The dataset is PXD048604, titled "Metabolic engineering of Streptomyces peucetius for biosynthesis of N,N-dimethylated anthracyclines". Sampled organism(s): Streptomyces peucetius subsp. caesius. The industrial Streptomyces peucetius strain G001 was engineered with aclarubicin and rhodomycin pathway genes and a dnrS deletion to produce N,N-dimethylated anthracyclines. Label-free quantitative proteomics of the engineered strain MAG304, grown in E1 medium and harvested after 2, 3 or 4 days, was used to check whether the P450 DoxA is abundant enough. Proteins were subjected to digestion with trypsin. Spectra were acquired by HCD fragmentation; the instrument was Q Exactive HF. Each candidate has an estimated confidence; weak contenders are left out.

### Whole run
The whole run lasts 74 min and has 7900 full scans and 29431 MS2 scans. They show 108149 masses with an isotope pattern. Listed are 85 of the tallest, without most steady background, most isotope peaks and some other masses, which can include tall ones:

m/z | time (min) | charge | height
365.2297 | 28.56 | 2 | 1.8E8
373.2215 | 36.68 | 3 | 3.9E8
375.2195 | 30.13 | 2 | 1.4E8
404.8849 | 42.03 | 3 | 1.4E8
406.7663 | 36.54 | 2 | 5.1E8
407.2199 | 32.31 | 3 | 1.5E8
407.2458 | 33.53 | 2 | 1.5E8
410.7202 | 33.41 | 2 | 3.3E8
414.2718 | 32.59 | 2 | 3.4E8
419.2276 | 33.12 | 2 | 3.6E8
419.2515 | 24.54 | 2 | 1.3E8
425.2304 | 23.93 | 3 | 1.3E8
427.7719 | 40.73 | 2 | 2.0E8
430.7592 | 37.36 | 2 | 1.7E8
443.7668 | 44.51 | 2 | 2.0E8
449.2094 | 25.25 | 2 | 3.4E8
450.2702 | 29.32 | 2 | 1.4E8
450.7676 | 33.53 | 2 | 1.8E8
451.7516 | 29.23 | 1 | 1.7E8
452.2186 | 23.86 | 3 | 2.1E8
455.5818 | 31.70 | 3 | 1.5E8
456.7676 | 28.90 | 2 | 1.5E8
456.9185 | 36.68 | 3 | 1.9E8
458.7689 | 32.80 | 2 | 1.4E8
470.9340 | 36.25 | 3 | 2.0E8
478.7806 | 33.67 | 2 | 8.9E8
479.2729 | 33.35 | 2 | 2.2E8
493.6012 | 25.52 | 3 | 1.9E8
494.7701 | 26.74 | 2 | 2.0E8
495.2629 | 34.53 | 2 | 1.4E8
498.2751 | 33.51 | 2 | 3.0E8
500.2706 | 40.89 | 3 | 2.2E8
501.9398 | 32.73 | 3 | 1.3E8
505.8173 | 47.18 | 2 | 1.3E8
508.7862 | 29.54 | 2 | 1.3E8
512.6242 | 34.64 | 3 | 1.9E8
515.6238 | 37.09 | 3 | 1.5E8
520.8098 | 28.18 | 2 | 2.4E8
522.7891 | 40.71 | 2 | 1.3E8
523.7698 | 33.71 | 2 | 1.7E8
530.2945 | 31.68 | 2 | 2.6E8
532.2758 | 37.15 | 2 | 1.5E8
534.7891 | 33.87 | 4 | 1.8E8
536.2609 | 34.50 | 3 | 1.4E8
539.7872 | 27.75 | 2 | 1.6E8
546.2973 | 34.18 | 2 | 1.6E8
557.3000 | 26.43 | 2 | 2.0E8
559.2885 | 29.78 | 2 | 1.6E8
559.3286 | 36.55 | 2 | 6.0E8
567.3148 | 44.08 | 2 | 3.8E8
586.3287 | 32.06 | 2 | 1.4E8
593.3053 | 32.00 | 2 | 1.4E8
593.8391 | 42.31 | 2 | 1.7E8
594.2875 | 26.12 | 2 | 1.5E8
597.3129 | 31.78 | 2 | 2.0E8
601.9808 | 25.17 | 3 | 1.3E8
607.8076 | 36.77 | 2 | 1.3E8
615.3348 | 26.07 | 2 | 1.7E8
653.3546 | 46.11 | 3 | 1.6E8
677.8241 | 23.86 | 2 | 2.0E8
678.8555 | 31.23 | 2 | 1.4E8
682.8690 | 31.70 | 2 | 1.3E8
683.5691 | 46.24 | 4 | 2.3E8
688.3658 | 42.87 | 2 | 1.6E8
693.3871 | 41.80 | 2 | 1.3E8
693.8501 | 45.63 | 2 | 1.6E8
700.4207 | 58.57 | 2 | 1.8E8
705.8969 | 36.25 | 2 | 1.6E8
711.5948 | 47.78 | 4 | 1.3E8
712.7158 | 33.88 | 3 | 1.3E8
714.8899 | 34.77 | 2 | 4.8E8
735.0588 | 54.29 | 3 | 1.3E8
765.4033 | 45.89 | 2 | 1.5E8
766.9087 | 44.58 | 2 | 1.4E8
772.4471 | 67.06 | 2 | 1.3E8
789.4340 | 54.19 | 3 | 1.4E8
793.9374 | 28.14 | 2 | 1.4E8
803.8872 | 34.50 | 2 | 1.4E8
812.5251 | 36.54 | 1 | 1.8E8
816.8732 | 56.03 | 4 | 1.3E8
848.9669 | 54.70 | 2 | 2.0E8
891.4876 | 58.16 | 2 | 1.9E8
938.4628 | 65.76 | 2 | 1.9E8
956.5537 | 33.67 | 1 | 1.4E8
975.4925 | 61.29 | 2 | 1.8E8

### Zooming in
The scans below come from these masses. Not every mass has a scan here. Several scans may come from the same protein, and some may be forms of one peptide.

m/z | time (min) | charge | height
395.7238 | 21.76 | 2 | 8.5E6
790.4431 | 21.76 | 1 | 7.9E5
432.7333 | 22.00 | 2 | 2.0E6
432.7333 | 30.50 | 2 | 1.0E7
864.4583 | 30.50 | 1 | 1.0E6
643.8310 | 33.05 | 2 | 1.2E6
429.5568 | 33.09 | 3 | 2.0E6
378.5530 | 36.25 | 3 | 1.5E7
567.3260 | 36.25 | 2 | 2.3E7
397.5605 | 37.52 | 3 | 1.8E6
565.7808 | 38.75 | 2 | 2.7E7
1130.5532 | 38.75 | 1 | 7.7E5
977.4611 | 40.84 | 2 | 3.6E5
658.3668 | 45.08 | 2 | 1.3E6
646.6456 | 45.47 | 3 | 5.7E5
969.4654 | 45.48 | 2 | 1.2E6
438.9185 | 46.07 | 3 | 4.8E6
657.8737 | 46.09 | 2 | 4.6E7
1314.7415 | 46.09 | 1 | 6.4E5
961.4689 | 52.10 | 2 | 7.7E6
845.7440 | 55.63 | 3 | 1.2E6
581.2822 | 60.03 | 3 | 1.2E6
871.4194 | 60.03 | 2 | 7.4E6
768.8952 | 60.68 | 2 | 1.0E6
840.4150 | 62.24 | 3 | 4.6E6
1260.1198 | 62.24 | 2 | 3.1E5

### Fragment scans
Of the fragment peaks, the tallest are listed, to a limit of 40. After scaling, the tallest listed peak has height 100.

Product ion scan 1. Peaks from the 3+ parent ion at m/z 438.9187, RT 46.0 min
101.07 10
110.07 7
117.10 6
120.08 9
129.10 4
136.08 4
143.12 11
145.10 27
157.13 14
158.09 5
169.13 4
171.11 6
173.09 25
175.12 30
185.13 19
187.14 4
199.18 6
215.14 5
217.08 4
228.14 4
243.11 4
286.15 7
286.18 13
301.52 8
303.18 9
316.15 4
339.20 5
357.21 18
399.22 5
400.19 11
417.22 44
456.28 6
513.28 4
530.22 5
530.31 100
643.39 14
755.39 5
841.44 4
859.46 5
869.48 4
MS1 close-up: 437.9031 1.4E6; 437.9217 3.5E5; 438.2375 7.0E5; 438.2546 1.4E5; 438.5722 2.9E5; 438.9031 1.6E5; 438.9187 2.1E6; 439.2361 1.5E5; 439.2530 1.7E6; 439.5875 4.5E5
Possible identities:
  TALAVDTIINQR [99%]
Source protein: ATP synthase subunit alpha (atpA, A0ABY6IC07)
Peak assignments: {"y4+": 530.31, "y3+": 417.22, "y1+": 175.12, "a2+": 145.10, "b2+": 173.09, "int. AL": 185.13, "b4+": 357.21, "int. AL-CO": 157.13, "y5+": 643.39, "b3+": 286.18, "y3-NH3+": 400.19, "int. AV-CO": 143.12, "Q immonium": 101.07, "y2+": 303.18, "y2-NH3+": 286.15, "int. AV": 171.11, "b5+": 456.28, "b4-H2O+": 339.20, "y7+": 859.46, "int. LAVD": 399.22, "int. TI": 215.14, "y1-NH3+": 158.09, "int. DT": 217.08, "int. NQ": 243.11, "int. VDT": 316.15, "y4-NH3+": 513.28, "int. IN": 228.14, "int. TI-CO": 187.14, "y7-H2O+": 841.44}

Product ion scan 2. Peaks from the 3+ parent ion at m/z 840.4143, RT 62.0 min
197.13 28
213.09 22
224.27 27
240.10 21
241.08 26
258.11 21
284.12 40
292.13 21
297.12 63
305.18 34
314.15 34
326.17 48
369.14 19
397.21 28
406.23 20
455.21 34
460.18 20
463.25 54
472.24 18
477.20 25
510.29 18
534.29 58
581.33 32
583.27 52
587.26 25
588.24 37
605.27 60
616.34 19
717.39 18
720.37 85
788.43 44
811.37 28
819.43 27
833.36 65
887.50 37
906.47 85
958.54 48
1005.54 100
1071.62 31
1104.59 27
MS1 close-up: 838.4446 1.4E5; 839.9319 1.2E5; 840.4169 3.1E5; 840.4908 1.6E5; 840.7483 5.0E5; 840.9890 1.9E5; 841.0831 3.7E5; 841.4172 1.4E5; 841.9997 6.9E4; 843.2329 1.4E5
Possible identities:
  QGQYQPMPVEEQVVSVWAGTTGK [99%]
Source protein: ATP synthase subunit alpha (atpA, A0ABY6IC07)
Peak assignments: {"y10+": 1005.54, "y7+": 720.37, "y9+": 906.47, "b7+": 833.36, "b3-NH3+": 297.12, "b5+": 605.27, "y6+": 534.29, "y5+": 463.25, "int. PVEEQ": 583.27, "int. PVE": 326.17, "b5-NH3+": 588.24, "y3+": 305.18, "b3+": 314.15, "int. PVEE": 455.21, "int. PV": 197.13, "y8+": 819.43, "y11+": 1104.59, "b5-H2O+": 587.26, "b4+": 477.20, "int. EQ-H2O": 240.10, "int. QY": 292.13, "int. EQ": 258.11, "y4+": 406.23, "b4-NH3+": 460.18}

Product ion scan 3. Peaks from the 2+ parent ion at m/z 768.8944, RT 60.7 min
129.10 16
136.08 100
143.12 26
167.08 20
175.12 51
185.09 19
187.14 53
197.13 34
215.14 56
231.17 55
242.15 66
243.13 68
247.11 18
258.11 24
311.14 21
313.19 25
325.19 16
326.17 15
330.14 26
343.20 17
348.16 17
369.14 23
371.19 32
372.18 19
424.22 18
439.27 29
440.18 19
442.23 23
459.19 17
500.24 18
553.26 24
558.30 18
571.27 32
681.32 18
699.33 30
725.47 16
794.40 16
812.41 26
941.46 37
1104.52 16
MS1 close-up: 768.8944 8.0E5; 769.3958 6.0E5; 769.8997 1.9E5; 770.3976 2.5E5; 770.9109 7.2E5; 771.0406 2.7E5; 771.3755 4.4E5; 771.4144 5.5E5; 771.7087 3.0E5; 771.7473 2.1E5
Possible identities:
  GALEEAGALEYTTIV [99%]
Source protein: ATP synthase subunit alpha (atpA, A0ABY6IC07)
Peak assignments: {"Y immonium": 136.08, "int. LE": 243.13, "b3+": 242.15, "int. TI": 215.14, "y2+": 231.17, "int. TI-CO": 187.14, "b10+": 941.46, "int. TI-H2O": 197.13, "b4+": 371.19, "b6+": 571.27, "b8+": 699.33, "b9+": 812.41, "int. AGAL": 313.19, "b6-H2O+": 553.26, "int. EAG": 258.11, "int. LEE": 372.18, "b8-H2O+": 681.32, "b5+": 500.24, "a4+": 343.20, "b11+": 1104.52, "b9-H2O+": 794.40}

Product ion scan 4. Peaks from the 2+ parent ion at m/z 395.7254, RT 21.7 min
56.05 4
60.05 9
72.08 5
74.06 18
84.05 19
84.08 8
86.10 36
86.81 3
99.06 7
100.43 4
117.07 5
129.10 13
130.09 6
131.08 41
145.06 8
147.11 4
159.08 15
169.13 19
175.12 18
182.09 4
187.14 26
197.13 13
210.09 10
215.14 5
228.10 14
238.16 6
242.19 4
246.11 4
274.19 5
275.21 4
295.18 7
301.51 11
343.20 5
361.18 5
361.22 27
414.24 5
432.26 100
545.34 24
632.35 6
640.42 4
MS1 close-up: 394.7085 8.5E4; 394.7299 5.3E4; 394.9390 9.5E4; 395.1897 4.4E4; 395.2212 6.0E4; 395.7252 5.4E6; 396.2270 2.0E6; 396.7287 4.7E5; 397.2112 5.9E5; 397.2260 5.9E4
Possible identities:
  GSTIASVR [99%]
Source protein: ATP synthase subunit alpha (atpA, A0ABY6IC07)
Peak assignments: {"y4+": 432.26, "int. AS-CO": 131.08, "L/I immonium": 86.10, "y3+": 361.22, "int. TI-CO": 187.14, "y5+": 545.34, "y1+": 175.12, "T immonium": 74.06, "int. AS": 159.08, "b3-H2O+": 228.10, "int. TI-H2O": 197.13, "S immonium": 60.05, "b2+": 145.06, "y2+": 274.19, "V immonium": 72.08, "int. TI": 215.14, "y4-H2O+": 414.24, "a2+": 117.07, "b3+": 246.11}

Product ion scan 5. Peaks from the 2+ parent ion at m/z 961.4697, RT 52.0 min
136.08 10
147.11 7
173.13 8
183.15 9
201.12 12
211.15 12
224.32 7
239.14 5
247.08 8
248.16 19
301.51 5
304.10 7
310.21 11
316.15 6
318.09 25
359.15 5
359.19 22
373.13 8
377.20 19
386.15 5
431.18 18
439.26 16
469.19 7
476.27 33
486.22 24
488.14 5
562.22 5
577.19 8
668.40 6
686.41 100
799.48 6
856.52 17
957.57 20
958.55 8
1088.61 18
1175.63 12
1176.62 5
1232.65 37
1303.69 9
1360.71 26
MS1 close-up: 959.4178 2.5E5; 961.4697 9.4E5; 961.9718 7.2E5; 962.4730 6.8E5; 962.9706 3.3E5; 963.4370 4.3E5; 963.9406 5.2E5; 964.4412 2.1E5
Possible identities:
  LSDDMGAGSMTGLPIVETK [99%]
Source protein: ATP synthase subunit alpha (atpA, A0ABY6IC07)
Peak assignments: {"y6+": 686.41, "y12+": 1232.65, "y4+": 476.27, "y14+": 1360.71, "int. SDD": 318.09, "y3-H2O+": 359.19, "y9+": 957.57, "y3+": 377.20, "y2+": 248.16, "y10+": 1088.61, "b4+": 431.18, "y8+": 856.52, "int. PIVE": 439.26, "b2+": 201.12, "y11+": 1175.63, "int. LP": 211.15, "int. PIV": 310.21, "y13+": 1303.69, "int. LP-CO": 183.15, "int. DM": 247.08, "a2+": 173.13, "y1+": 147.11, "int. DMG": 304.10, "y7+": 799.48, "y6-H2O+": 668.40, "b3+": 316.15, "b5+": 562.22}

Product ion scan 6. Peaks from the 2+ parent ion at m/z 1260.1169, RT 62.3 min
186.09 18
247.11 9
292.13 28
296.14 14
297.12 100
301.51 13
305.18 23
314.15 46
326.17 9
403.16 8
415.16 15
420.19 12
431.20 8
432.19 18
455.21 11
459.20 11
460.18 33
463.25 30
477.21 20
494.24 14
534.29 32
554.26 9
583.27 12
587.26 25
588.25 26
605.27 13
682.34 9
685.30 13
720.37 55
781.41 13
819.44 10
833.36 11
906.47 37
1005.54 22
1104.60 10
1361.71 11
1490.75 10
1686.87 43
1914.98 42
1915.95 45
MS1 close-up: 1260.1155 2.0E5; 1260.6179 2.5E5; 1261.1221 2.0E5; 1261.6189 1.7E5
Same neutral mass as scan 2, in a different charge state and at about the same time. Recurring here: scan 2's y3+, y5+, y6+, y7+, y8+, y9+, y10+ and y11+.
Possible identities:
  QGQYQPMPVEEQVVSVWAGTTGK [99%]
Source protein: ATP synthase subunit alpha (atpA, A0ABY6IC07)
Peak assignments: {"b3-NH3+": 297.12, "y7+": 720.37, "b3+": 314.15, "y16+": 1686.87, "y18+": 1914.98, "y9+": 906.47, "b4-NH3+": 460.18, "y6+": 534.29, "y5+": 463.25, "int. QY": 292.13, "b5-NH3+": 588.25, "b5-H2O+": 587.26, "y3+": 305.18, "y10+": 1005.54, "b4+": 477.21, "b2+": 186.09, "b3-H2O+": 296.14, "b5+": 605.27, "b6-NH3+": 685.30, "int. QYQ": 420.19, "int. PVEEQ": 583.27, "int. PVEE": 455.21, "y13+": 1361.71, "b4-H2O+": 459.20, "b7+": 833.36, "y14+": 1490.75, "y11+": 1104.60, "y8+": 819.44, "int. PVEEQV": 682.34, "int. PMPVE": 554.26, "int. PVE": 326.17}

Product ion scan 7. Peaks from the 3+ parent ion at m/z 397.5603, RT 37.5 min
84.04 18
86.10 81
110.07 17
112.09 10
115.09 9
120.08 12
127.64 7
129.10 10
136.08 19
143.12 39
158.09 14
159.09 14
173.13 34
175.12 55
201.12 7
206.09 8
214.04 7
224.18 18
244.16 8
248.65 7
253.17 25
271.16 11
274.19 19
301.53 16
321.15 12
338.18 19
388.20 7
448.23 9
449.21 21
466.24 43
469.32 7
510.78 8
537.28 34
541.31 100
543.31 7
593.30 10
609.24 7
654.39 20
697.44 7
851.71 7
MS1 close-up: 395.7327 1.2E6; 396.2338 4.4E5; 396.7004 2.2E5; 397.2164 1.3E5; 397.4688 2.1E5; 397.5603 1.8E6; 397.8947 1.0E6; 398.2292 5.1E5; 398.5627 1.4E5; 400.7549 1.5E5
Possible identities:
  (+57.02)-LRVDLAQYR [65%]
  LRVD(+57.02)LAQYR [20%]
  something else [15%]
Source protein: ATP synthase subunit alpha (atpA, A0ABY6IC07), if the peptide is right
Peak assignments (first sequence): {"b4+": 541.31, "L/I immonium": 86.10, "y1+": 175.12, "y3+": 466.24, "a1+": 143.12, "y4+": 537.28, "y3-NH3+": 449.21, "b5+": 654.39, "Y immonium": 136.08, "y2+": 338.18, "Q-NH3 immonium": 84.04, "y1-NH3+": 158.09, "y2-NH3+": 321.15, "b4++": 271.16, "R-NH3 immonium": 112.09, "y3-H2O+": 448.23, "y8++": 510.78}

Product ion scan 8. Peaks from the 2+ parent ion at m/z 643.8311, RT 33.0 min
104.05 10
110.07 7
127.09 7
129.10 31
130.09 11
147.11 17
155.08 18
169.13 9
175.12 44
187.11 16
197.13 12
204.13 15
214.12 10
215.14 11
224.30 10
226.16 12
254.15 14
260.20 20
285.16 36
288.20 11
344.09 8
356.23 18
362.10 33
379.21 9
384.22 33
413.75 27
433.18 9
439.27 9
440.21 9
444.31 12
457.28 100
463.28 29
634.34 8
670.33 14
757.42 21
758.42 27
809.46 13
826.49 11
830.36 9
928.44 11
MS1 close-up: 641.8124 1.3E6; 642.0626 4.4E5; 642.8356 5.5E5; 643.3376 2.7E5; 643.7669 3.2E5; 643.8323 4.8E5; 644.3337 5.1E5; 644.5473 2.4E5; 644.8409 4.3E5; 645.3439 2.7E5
Possible identities:
  MDDVPVADIRR [90%]
Source protein: ATP synthase subunit alpha (atpA, A0ABY6IC07)
Peak assignments: {"y1+": 175.12, "b3+": 362.10, "y8++": 463.28, "y7++": 413.75, "y7-NH3+": 809.46, "y3+": 444.31, "y7+": 826.49, "M immonium": 104.05, "b3-H2O+": 344.09}

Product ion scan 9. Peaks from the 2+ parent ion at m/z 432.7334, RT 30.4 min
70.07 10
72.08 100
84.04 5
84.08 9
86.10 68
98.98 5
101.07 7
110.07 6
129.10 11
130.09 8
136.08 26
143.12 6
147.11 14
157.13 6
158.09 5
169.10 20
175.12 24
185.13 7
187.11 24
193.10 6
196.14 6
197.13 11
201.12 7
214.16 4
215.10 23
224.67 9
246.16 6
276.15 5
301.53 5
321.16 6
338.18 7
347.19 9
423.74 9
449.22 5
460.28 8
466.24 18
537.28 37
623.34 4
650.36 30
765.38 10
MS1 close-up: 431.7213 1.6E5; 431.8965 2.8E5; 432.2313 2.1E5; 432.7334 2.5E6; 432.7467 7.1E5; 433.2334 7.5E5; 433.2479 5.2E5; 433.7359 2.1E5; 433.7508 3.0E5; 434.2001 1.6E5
Possible identities:
  VDLAQYR [99%]
Source protein: ATP synthase subunit alpha (atpA, A0ABY6IC07)
Peak assignments: {"V immonium": 72.08, "L/I immonium": 86.10, "y4+": 537.28, "y5+": 650.36, "Y immonium": 136.08, "y1+": 175.12, "a2+": 187.11, "b2+": 215.10, "y3+": 466.24, "y6+": 765.38, "int. LA": 185.13, "y2+": 338.18, "Q immonium": 101.07, "y2-NH3+": 321.16, "int. LA-CO": 157.13, "Q-NH3 immonium": 84.04, "y1-NH3+": 158.09}

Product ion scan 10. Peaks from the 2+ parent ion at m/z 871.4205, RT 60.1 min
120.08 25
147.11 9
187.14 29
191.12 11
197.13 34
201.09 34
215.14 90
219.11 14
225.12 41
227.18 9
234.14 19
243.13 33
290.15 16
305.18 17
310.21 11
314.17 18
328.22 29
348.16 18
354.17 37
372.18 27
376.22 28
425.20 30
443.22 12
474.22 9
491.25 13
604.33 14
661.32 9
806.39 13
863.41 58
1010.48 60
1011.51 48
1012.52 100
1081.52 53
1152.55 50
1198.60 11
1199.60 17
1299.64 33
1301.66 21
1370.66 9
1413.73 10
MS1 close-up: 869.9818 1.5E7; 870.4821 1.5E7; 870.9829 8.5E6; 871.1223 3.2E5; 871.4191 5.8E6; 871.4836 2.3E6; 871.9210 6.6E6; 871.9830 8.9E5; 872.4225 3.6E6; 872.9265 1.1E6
Possible identities:
  ELEAFAAFGSDLDAASK [99%]
Source protein: ATP synthase subunit alpha (atpA, A0ABY6IC07)
Peak assignments: {"a2+": 215.14, "y10+": 1010.48, "y9+": 863.41, "y11+": 1081.52, "y12+": 1152.55, "b2-H2O+": 225.12, "b3-H2O+": 354.17, "int. EA": 201.09, "b2+": 243.13, "y13+": 1299.64, "b4-H2O+": 425.20, "y4+": 376.22, "b3+": 372.18, "F immonium": 120.08, "y2+": 234.14, "int. EAF": 348.16, "int. LEA": 314.17, "y3+": 305.18, "int. AFA": 290.15, "int. AF": 219.11, "y6+": 604.33, "y5+": 491.25, "y8+": 806.39, "b4+": 443.22, "int. AF-CO": 191.12, "b6+": 661.32, "y5-NH3+": 474.22, "y14+": 1370.66, "y1+": 147.11}

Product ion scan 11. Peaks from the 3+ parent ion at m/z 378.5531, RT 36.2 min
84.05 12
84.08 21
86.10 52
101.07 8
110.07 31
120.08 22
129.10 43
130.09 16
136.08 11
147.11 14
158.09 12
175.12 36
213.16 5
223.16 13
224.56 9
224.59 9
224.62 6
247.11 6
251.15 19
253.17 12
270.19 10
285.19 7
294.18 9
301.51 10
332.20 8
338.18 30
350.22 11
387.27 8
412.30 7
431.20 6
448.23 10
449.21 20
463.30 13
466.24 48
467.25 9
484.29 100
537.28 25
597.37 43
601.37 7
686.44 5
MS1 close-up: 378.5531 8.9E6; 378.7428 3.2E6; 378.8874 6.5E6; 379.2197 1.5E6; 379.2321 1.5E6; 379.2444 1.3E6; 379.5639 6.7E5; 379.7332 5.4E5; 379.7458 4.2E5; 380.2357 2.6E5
Against scan 9, the neutral mass is about 269.19 Da heavier. Recurring here: scan 9's y1+, y2+, y3+ and y4+. Shifted by that mass: scan 9's b2+ to 484.29 (b4+ here).
Possible identities:
  LRVDLAQYR [99%]
Source protein: ATP synthase subunit alpha (atpA, A0ABY6IC07)
Peak assignments: {"b4+": 484.29, "L/I immonium": 86.10, "y3+": 466.24, "b5+": 597.37, "y1+": 175.12, "y2+": 338.18, "y4+": 537.28, "y3-NH3+": 449.21, "y1-NH3+": 158.09, "Q-NH3 immonium": 84.05, "b2-NH3+": 253.17, "Y immonium": 136.08, "b2+": 270.19, "y3-H2O+": 448.23, "Q immonium": 101.07}

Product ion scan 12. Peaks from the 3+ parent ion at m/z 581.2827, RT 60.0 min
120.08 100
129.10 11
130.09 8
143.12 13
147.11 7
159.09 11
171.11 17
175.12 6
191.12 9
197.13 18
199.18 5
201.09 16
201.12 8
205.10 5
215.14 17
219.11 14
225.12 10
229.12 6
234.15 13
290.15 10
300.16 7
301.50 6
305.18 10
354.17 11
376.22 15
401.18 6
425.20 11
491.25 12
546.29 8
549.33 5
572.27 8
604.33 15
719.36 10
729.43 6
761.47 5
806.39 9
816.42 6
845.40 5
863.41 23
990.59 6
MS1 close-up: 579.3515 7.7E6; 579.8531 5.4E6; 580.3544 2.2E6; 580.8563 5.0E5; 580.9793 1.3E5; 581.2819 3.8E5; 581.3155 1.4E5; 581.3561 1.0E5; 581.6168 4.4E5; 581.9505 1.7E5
Same neutral mass as scan 10, in a different charge state and at about the same time. Shared peaks include scan 10's y1+, y2+, y3+, y4+, y5+, y6+, y8+ and y9+.
Possible identities:
  ELEAFAAFGSDLDAASK [99%]
Source protein: ATP synthase subunit alpha (atpA, A0ABY6IC07)
Peak assignments: {"F immonium": 120.08, "y9+": 863.41, "a2+": 215.14, "int. EA": 201.09, "y4+": 376.22, "y6+": 604.33, "int. AF": 219.11, "y2+": 234.15, "y5+": 491.25, "y1-H2O+": 129.10, "b4-H2O+": 425.20, "b3-H2O+": 354.17, "int. AFA": 290.15, "y3+": 305.18, "y7+": 719.36, "b2-H2O+": 225.12, "int. AF-CO": 191.12, "y8+": 806.39, "int. DL-CO": 201.12, "y1-NH3+": 130.09, "b5-H2O+": 572.27, "y1+": 147.11, "int. LDA": 300.16, "int. DL": 229.12, "y9-H2O+": 845.40, "int. FG": 205.10}

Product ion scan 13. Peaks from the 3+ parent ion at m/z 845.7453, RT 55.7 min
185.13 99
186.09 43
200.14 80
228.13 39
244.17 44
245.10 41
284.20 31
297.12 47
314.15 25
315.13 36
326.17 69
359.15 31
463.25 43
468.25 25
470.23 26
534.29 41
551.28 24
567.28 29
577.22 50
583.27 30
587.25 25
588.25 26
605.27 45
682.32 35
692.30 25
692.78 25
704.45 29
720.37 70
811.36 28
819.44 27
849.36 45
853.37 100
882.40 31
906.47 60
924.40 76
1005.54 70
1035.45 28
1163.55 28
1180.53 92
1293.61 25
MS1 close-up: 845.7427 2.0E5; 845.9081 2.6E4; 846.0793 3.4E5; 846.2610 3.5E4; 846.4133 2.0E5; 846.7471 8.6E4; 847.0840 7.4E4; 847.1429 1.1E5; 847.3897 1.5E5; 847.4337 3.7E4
Relative to scan 2, the neutral mass is about 15.99 Da heavier. Recurring here: that scan's b3+, b5+, y5+, y6+, y7+, y8+, y9+ and y10+. Shifted by that mass: that scan's b7+ to 849.36.
Possible identities:
  QGQYQPM(+15.99)PVEEQVVSVWAGTTGK [90%]
Source protein: ATP synthase subunit alpha (atpA, A0ABY6IC07)
Peak assignments: {"y7+": 720.37, "y10+": 1005.54, "int. PVE": 326.17, "y9+": 906.47, "b3-NH3+": 297.12, "b7+": 849.36, "b5+": 605.27, "y5+": 463.25, "b2+": 186.09, "y6+": 534.29, "int. PVEEQ": 583.27, "y8+": 819.44, "b5-NH3+": 588.25, "b3+": 314.15, "b5-H2O+": 587.25}

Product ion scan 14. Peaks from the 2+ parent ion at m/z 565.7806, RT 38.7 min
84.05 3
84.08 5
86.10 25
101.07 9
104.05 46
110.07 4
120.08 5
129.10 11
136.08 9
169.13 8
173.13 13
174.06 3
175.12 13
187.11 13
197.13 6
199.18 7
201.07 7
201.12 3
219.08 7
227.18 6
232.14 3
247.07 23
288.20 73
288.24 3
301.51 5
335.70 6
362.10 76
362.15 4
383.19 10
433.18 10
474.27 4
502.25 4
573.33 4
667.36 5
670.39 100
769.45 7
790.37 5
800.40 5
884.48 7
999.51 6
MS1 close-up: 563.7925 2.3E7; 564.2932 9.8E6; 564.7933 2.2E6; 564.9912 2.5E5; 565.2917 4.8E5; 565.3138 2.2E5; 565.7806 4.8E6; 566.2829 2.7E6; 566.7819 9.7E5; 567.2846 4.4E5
Compared with scan 8, this peptide measures about 156.10 Da lighter. Shared peaks include scan 8's b3+ and y1+. Moved by the same mass, divided by the ion's charge: scan 8's y3+ to 288.20 (y2+ here), y7+ to 670.39 (y6+ here), y7++ to 335.70 (y6++ here).
Possible identities:
  MDDVPVADIR [99%]
Source protein: ATP synthase subunit alpha (atpA, A0ABY6IC07)
Peak assignments: {"y6+": 670.39, "b3+": 362.10, "y2+": 288.20, "M immonium": 104.05, "L/I immonium": 86.10, "b2+": 247.07, "y1+": 175.12, "int. PVAD": 383.19, "int. VP-CO": 169.13, "y7+": 769.45, "y8+": 884.48, "a2+": 219.08, "int. VP": 197.13, "y9+": 999.51, "y6++": 335.70, "y4+": 474.27, "y5+": 573.33}

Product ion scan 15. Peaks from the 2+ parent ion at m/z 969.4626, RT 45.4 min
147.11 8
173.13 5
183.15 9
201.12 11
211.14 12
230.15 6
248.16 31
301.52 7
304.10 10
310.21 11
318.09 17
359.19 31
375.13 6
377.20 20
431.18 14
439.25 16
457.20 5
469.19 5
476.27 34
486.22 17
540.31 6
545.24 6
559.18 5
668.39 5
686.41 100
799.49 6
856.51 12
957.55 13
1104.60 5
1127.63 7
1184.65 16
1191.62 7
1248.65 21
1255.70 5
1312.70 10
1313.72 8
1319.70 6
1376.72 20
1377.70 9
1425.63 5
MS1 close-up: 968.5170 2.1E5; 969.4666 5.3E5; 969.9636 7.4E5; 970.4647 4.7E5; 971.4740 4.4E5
Compared with scan 5, the neutral mass is about 15.99 Da heavier. Shared peaks include scan 5's y1+, y2+, y3+, y4+, y6+, y7+, y8+ and y9+. Moved by the same mass: scan 5's y10+ to 1104.60, y11+ to 1191.62, y12+ to 1248.65, y13+ to 1319.70, y14+ to 1376.72.
Possible identities:
  LSDDMGAGSM(+15.99)TGLPIVETK [99%]
Source protein: ATP synthase subunit alpha (atpA, A0ABY6IC07)
Peak assignments: {"y6+": 686.41, "y4+": 476.27, "y2+": 248.16, "y3-H2O+": 359.19, "y12+": 1248.65, "y3+": 377.20, "y14+": 1376.72, "int. SDD": 318.09, "y12-CH4SO+": 1184.65, "int. PIVE": 439.25, "b4+": 431.18, "y9+": 957.55, "int. LP": 211.14, "y8+": 856.51, "int. PIV": 310.21, "b2+": 201.12, "int. DMG": 304.10, "int. LP-CO": 183.15, "y1+": 147.11, "y11+": 1191.62, "y11-CH4SO+": 1127.63, "y2-H2O+": 230.15, "int. DMGA": 375.13, "y7+": 799.49, "y13+": 1319.70, "y10+": 1104.60, "y6-H2O+": 668.39, "a2+": 173.13}

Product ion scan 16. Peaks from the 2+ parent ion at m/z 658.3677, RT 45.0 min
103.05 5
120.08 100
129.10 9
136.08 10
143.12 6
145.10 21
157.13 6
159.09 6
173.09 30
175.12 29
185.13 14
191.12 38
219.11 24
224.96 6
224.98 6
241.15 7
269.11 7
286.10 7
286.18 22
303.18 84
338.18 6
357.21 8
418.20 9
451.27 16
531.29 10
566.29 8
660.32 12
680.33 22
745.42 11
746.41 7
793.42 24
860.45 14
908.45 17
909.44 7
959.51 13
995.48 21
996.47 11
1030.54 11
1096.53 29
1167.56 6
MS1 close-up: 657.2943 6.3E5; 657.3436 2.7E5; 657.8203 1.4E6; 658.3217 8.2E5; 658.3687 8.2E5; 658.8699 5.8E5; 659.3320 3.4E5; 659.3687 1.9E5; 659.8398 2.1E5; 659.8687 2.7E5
Compared with scan 1, the neutral mass is about 0.99 Da heavier. The peaks in common include scan 1's b2+, b3+, b4+, y1+ and y2+. Shifted by that mass: scan 1's y3+ to 418.20, y4+ to 531.29, y7+ to 860.45.
Possible identities:
  TALAVDTIIN(+0.98)QR [98%]
Source protein: ATP synthase subunit alpha (atpA, A0ABY6IC07)
Peak assignments: {"y2+": 303.18, "b2+": 173.09, "y1+": 175.12, "b3+": 286.18, "a2+": 145.10, "y7+": 860.45, "y8+": 959.51, "y9+": 1030.54, "y6+": 745.42, "y4+": 531.29, "y3+": 418.20, "b4+": 357.21}

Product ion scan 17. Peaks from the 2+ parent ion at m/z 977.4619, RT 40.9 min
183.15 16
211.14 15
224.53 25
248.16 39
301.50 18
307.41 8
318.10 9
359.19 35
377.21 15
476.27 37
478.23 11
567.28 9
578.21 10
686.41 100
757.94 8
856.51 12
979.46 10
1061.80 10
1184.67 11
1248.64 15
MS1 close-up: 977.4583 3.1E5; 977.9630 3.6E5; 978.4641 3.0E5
Relative to scan 15, this peptide measures about 16.00 Da heavier. Shared peaks include scan 15's y2+, y3+, y4+, y6+, y8+ and y12+.
Possible identities:
  LSDDM(+15.99)GAGSM(+15.99)TGLPIVETK [90%]
Source protein: ATP synthase subunit alpha (atpA, A0ABY6IC07)
Peak assignments: {"y6+": 686.41, "y2+": 248.16, "y4+": 476.27, "y3-H2O+": 359.19, "int. LP-CO": 183.15, "y3+": 377.21, "y12+": 1248.64, "int. LP": 211.14, "y8+": 856.51, "b5+": 578.21, "int. SDD": 318.10}

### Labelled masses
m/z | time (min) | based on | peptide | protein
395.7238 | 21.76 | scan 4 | GSTIASVR | atpA
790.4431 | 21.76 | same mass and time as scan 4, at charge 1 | GSTIASVR | atpA
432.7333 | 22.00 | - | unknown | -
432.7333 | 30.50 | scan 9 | VDLAQYR | atpA
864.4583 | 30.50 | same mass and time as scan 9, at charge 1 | VDLAQYR | atpA
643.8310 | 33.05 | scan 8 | MDDVPVADIRR | atpA
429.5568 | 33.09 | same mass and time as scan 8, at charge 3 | MDDVPVADIRR | atpA
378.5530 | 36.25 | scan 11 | LRVDLAQYR | atpA
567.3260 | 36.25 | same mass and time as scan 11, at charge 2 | LRVDLAQYR | atpA
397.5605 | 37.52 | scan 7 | (+57.02)-LRVDLAQYR (uncertain) | atpA, if the peptide is right
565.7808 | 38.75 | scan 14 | MDDVPVADIR | atpA
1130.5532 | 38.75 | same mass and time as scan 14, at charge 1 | MDDVPVADIR | atpA
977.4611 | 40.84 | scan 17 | LSDDM(+15.99)GAGSM(+15.99)TGLPIVETK | atpA
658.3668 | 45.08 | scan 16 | TALAVDTIIN(+0.98)QR | atpA
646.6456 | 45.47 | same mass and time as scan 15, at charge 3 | LSDDMGAGSM(+15.99)TGLPIVETK | atpA
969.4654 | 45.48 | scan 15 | LSDDMGAGSM(+15.99)TGLPIVETK | atpA
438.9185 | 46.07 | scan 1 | TALAVDTIINQR | atpA
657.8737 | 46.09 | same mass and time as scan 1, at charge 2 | TALAVDTIINQR | atpA
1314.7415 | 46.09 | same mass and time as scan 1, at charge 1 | TALAVDTIINQR | atpA
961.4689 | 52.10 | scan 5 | LSDDMGAGSMTGLPIVETK | atpA
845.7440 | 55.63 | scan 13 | QGQYQPM(+15.99)PVEEQVVSVWAGTTGK | atpA
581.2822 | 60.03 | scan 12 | ELEAFAAFGSDLDAASK | atpA
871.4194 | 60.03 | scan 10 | ELEAFAAFGSDLDAASK | atpA
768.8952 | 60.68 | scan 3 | GALEEAGALEYTTIV | atpA
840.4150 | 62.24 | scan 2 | QGQYQPMPVEEQVVSVWAGTTGK | atpA
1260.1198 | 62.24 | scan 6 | QGQYQPMPVEEQVVSVWAGTTGK | atpA

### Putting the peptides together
- Scans 1, 2, 3, 4, 5, 6, 8, 9, 10, 11, 12, 13, 14, 15, 16 and 17: 10 peptides of ATP synthase subunit alpha (atpA, A0ABY6IC07). These scans cover residues 180-191, 214-236, 316-334, 394-419 and 434-467 of its 530 residues. Scan 7 may belong here too.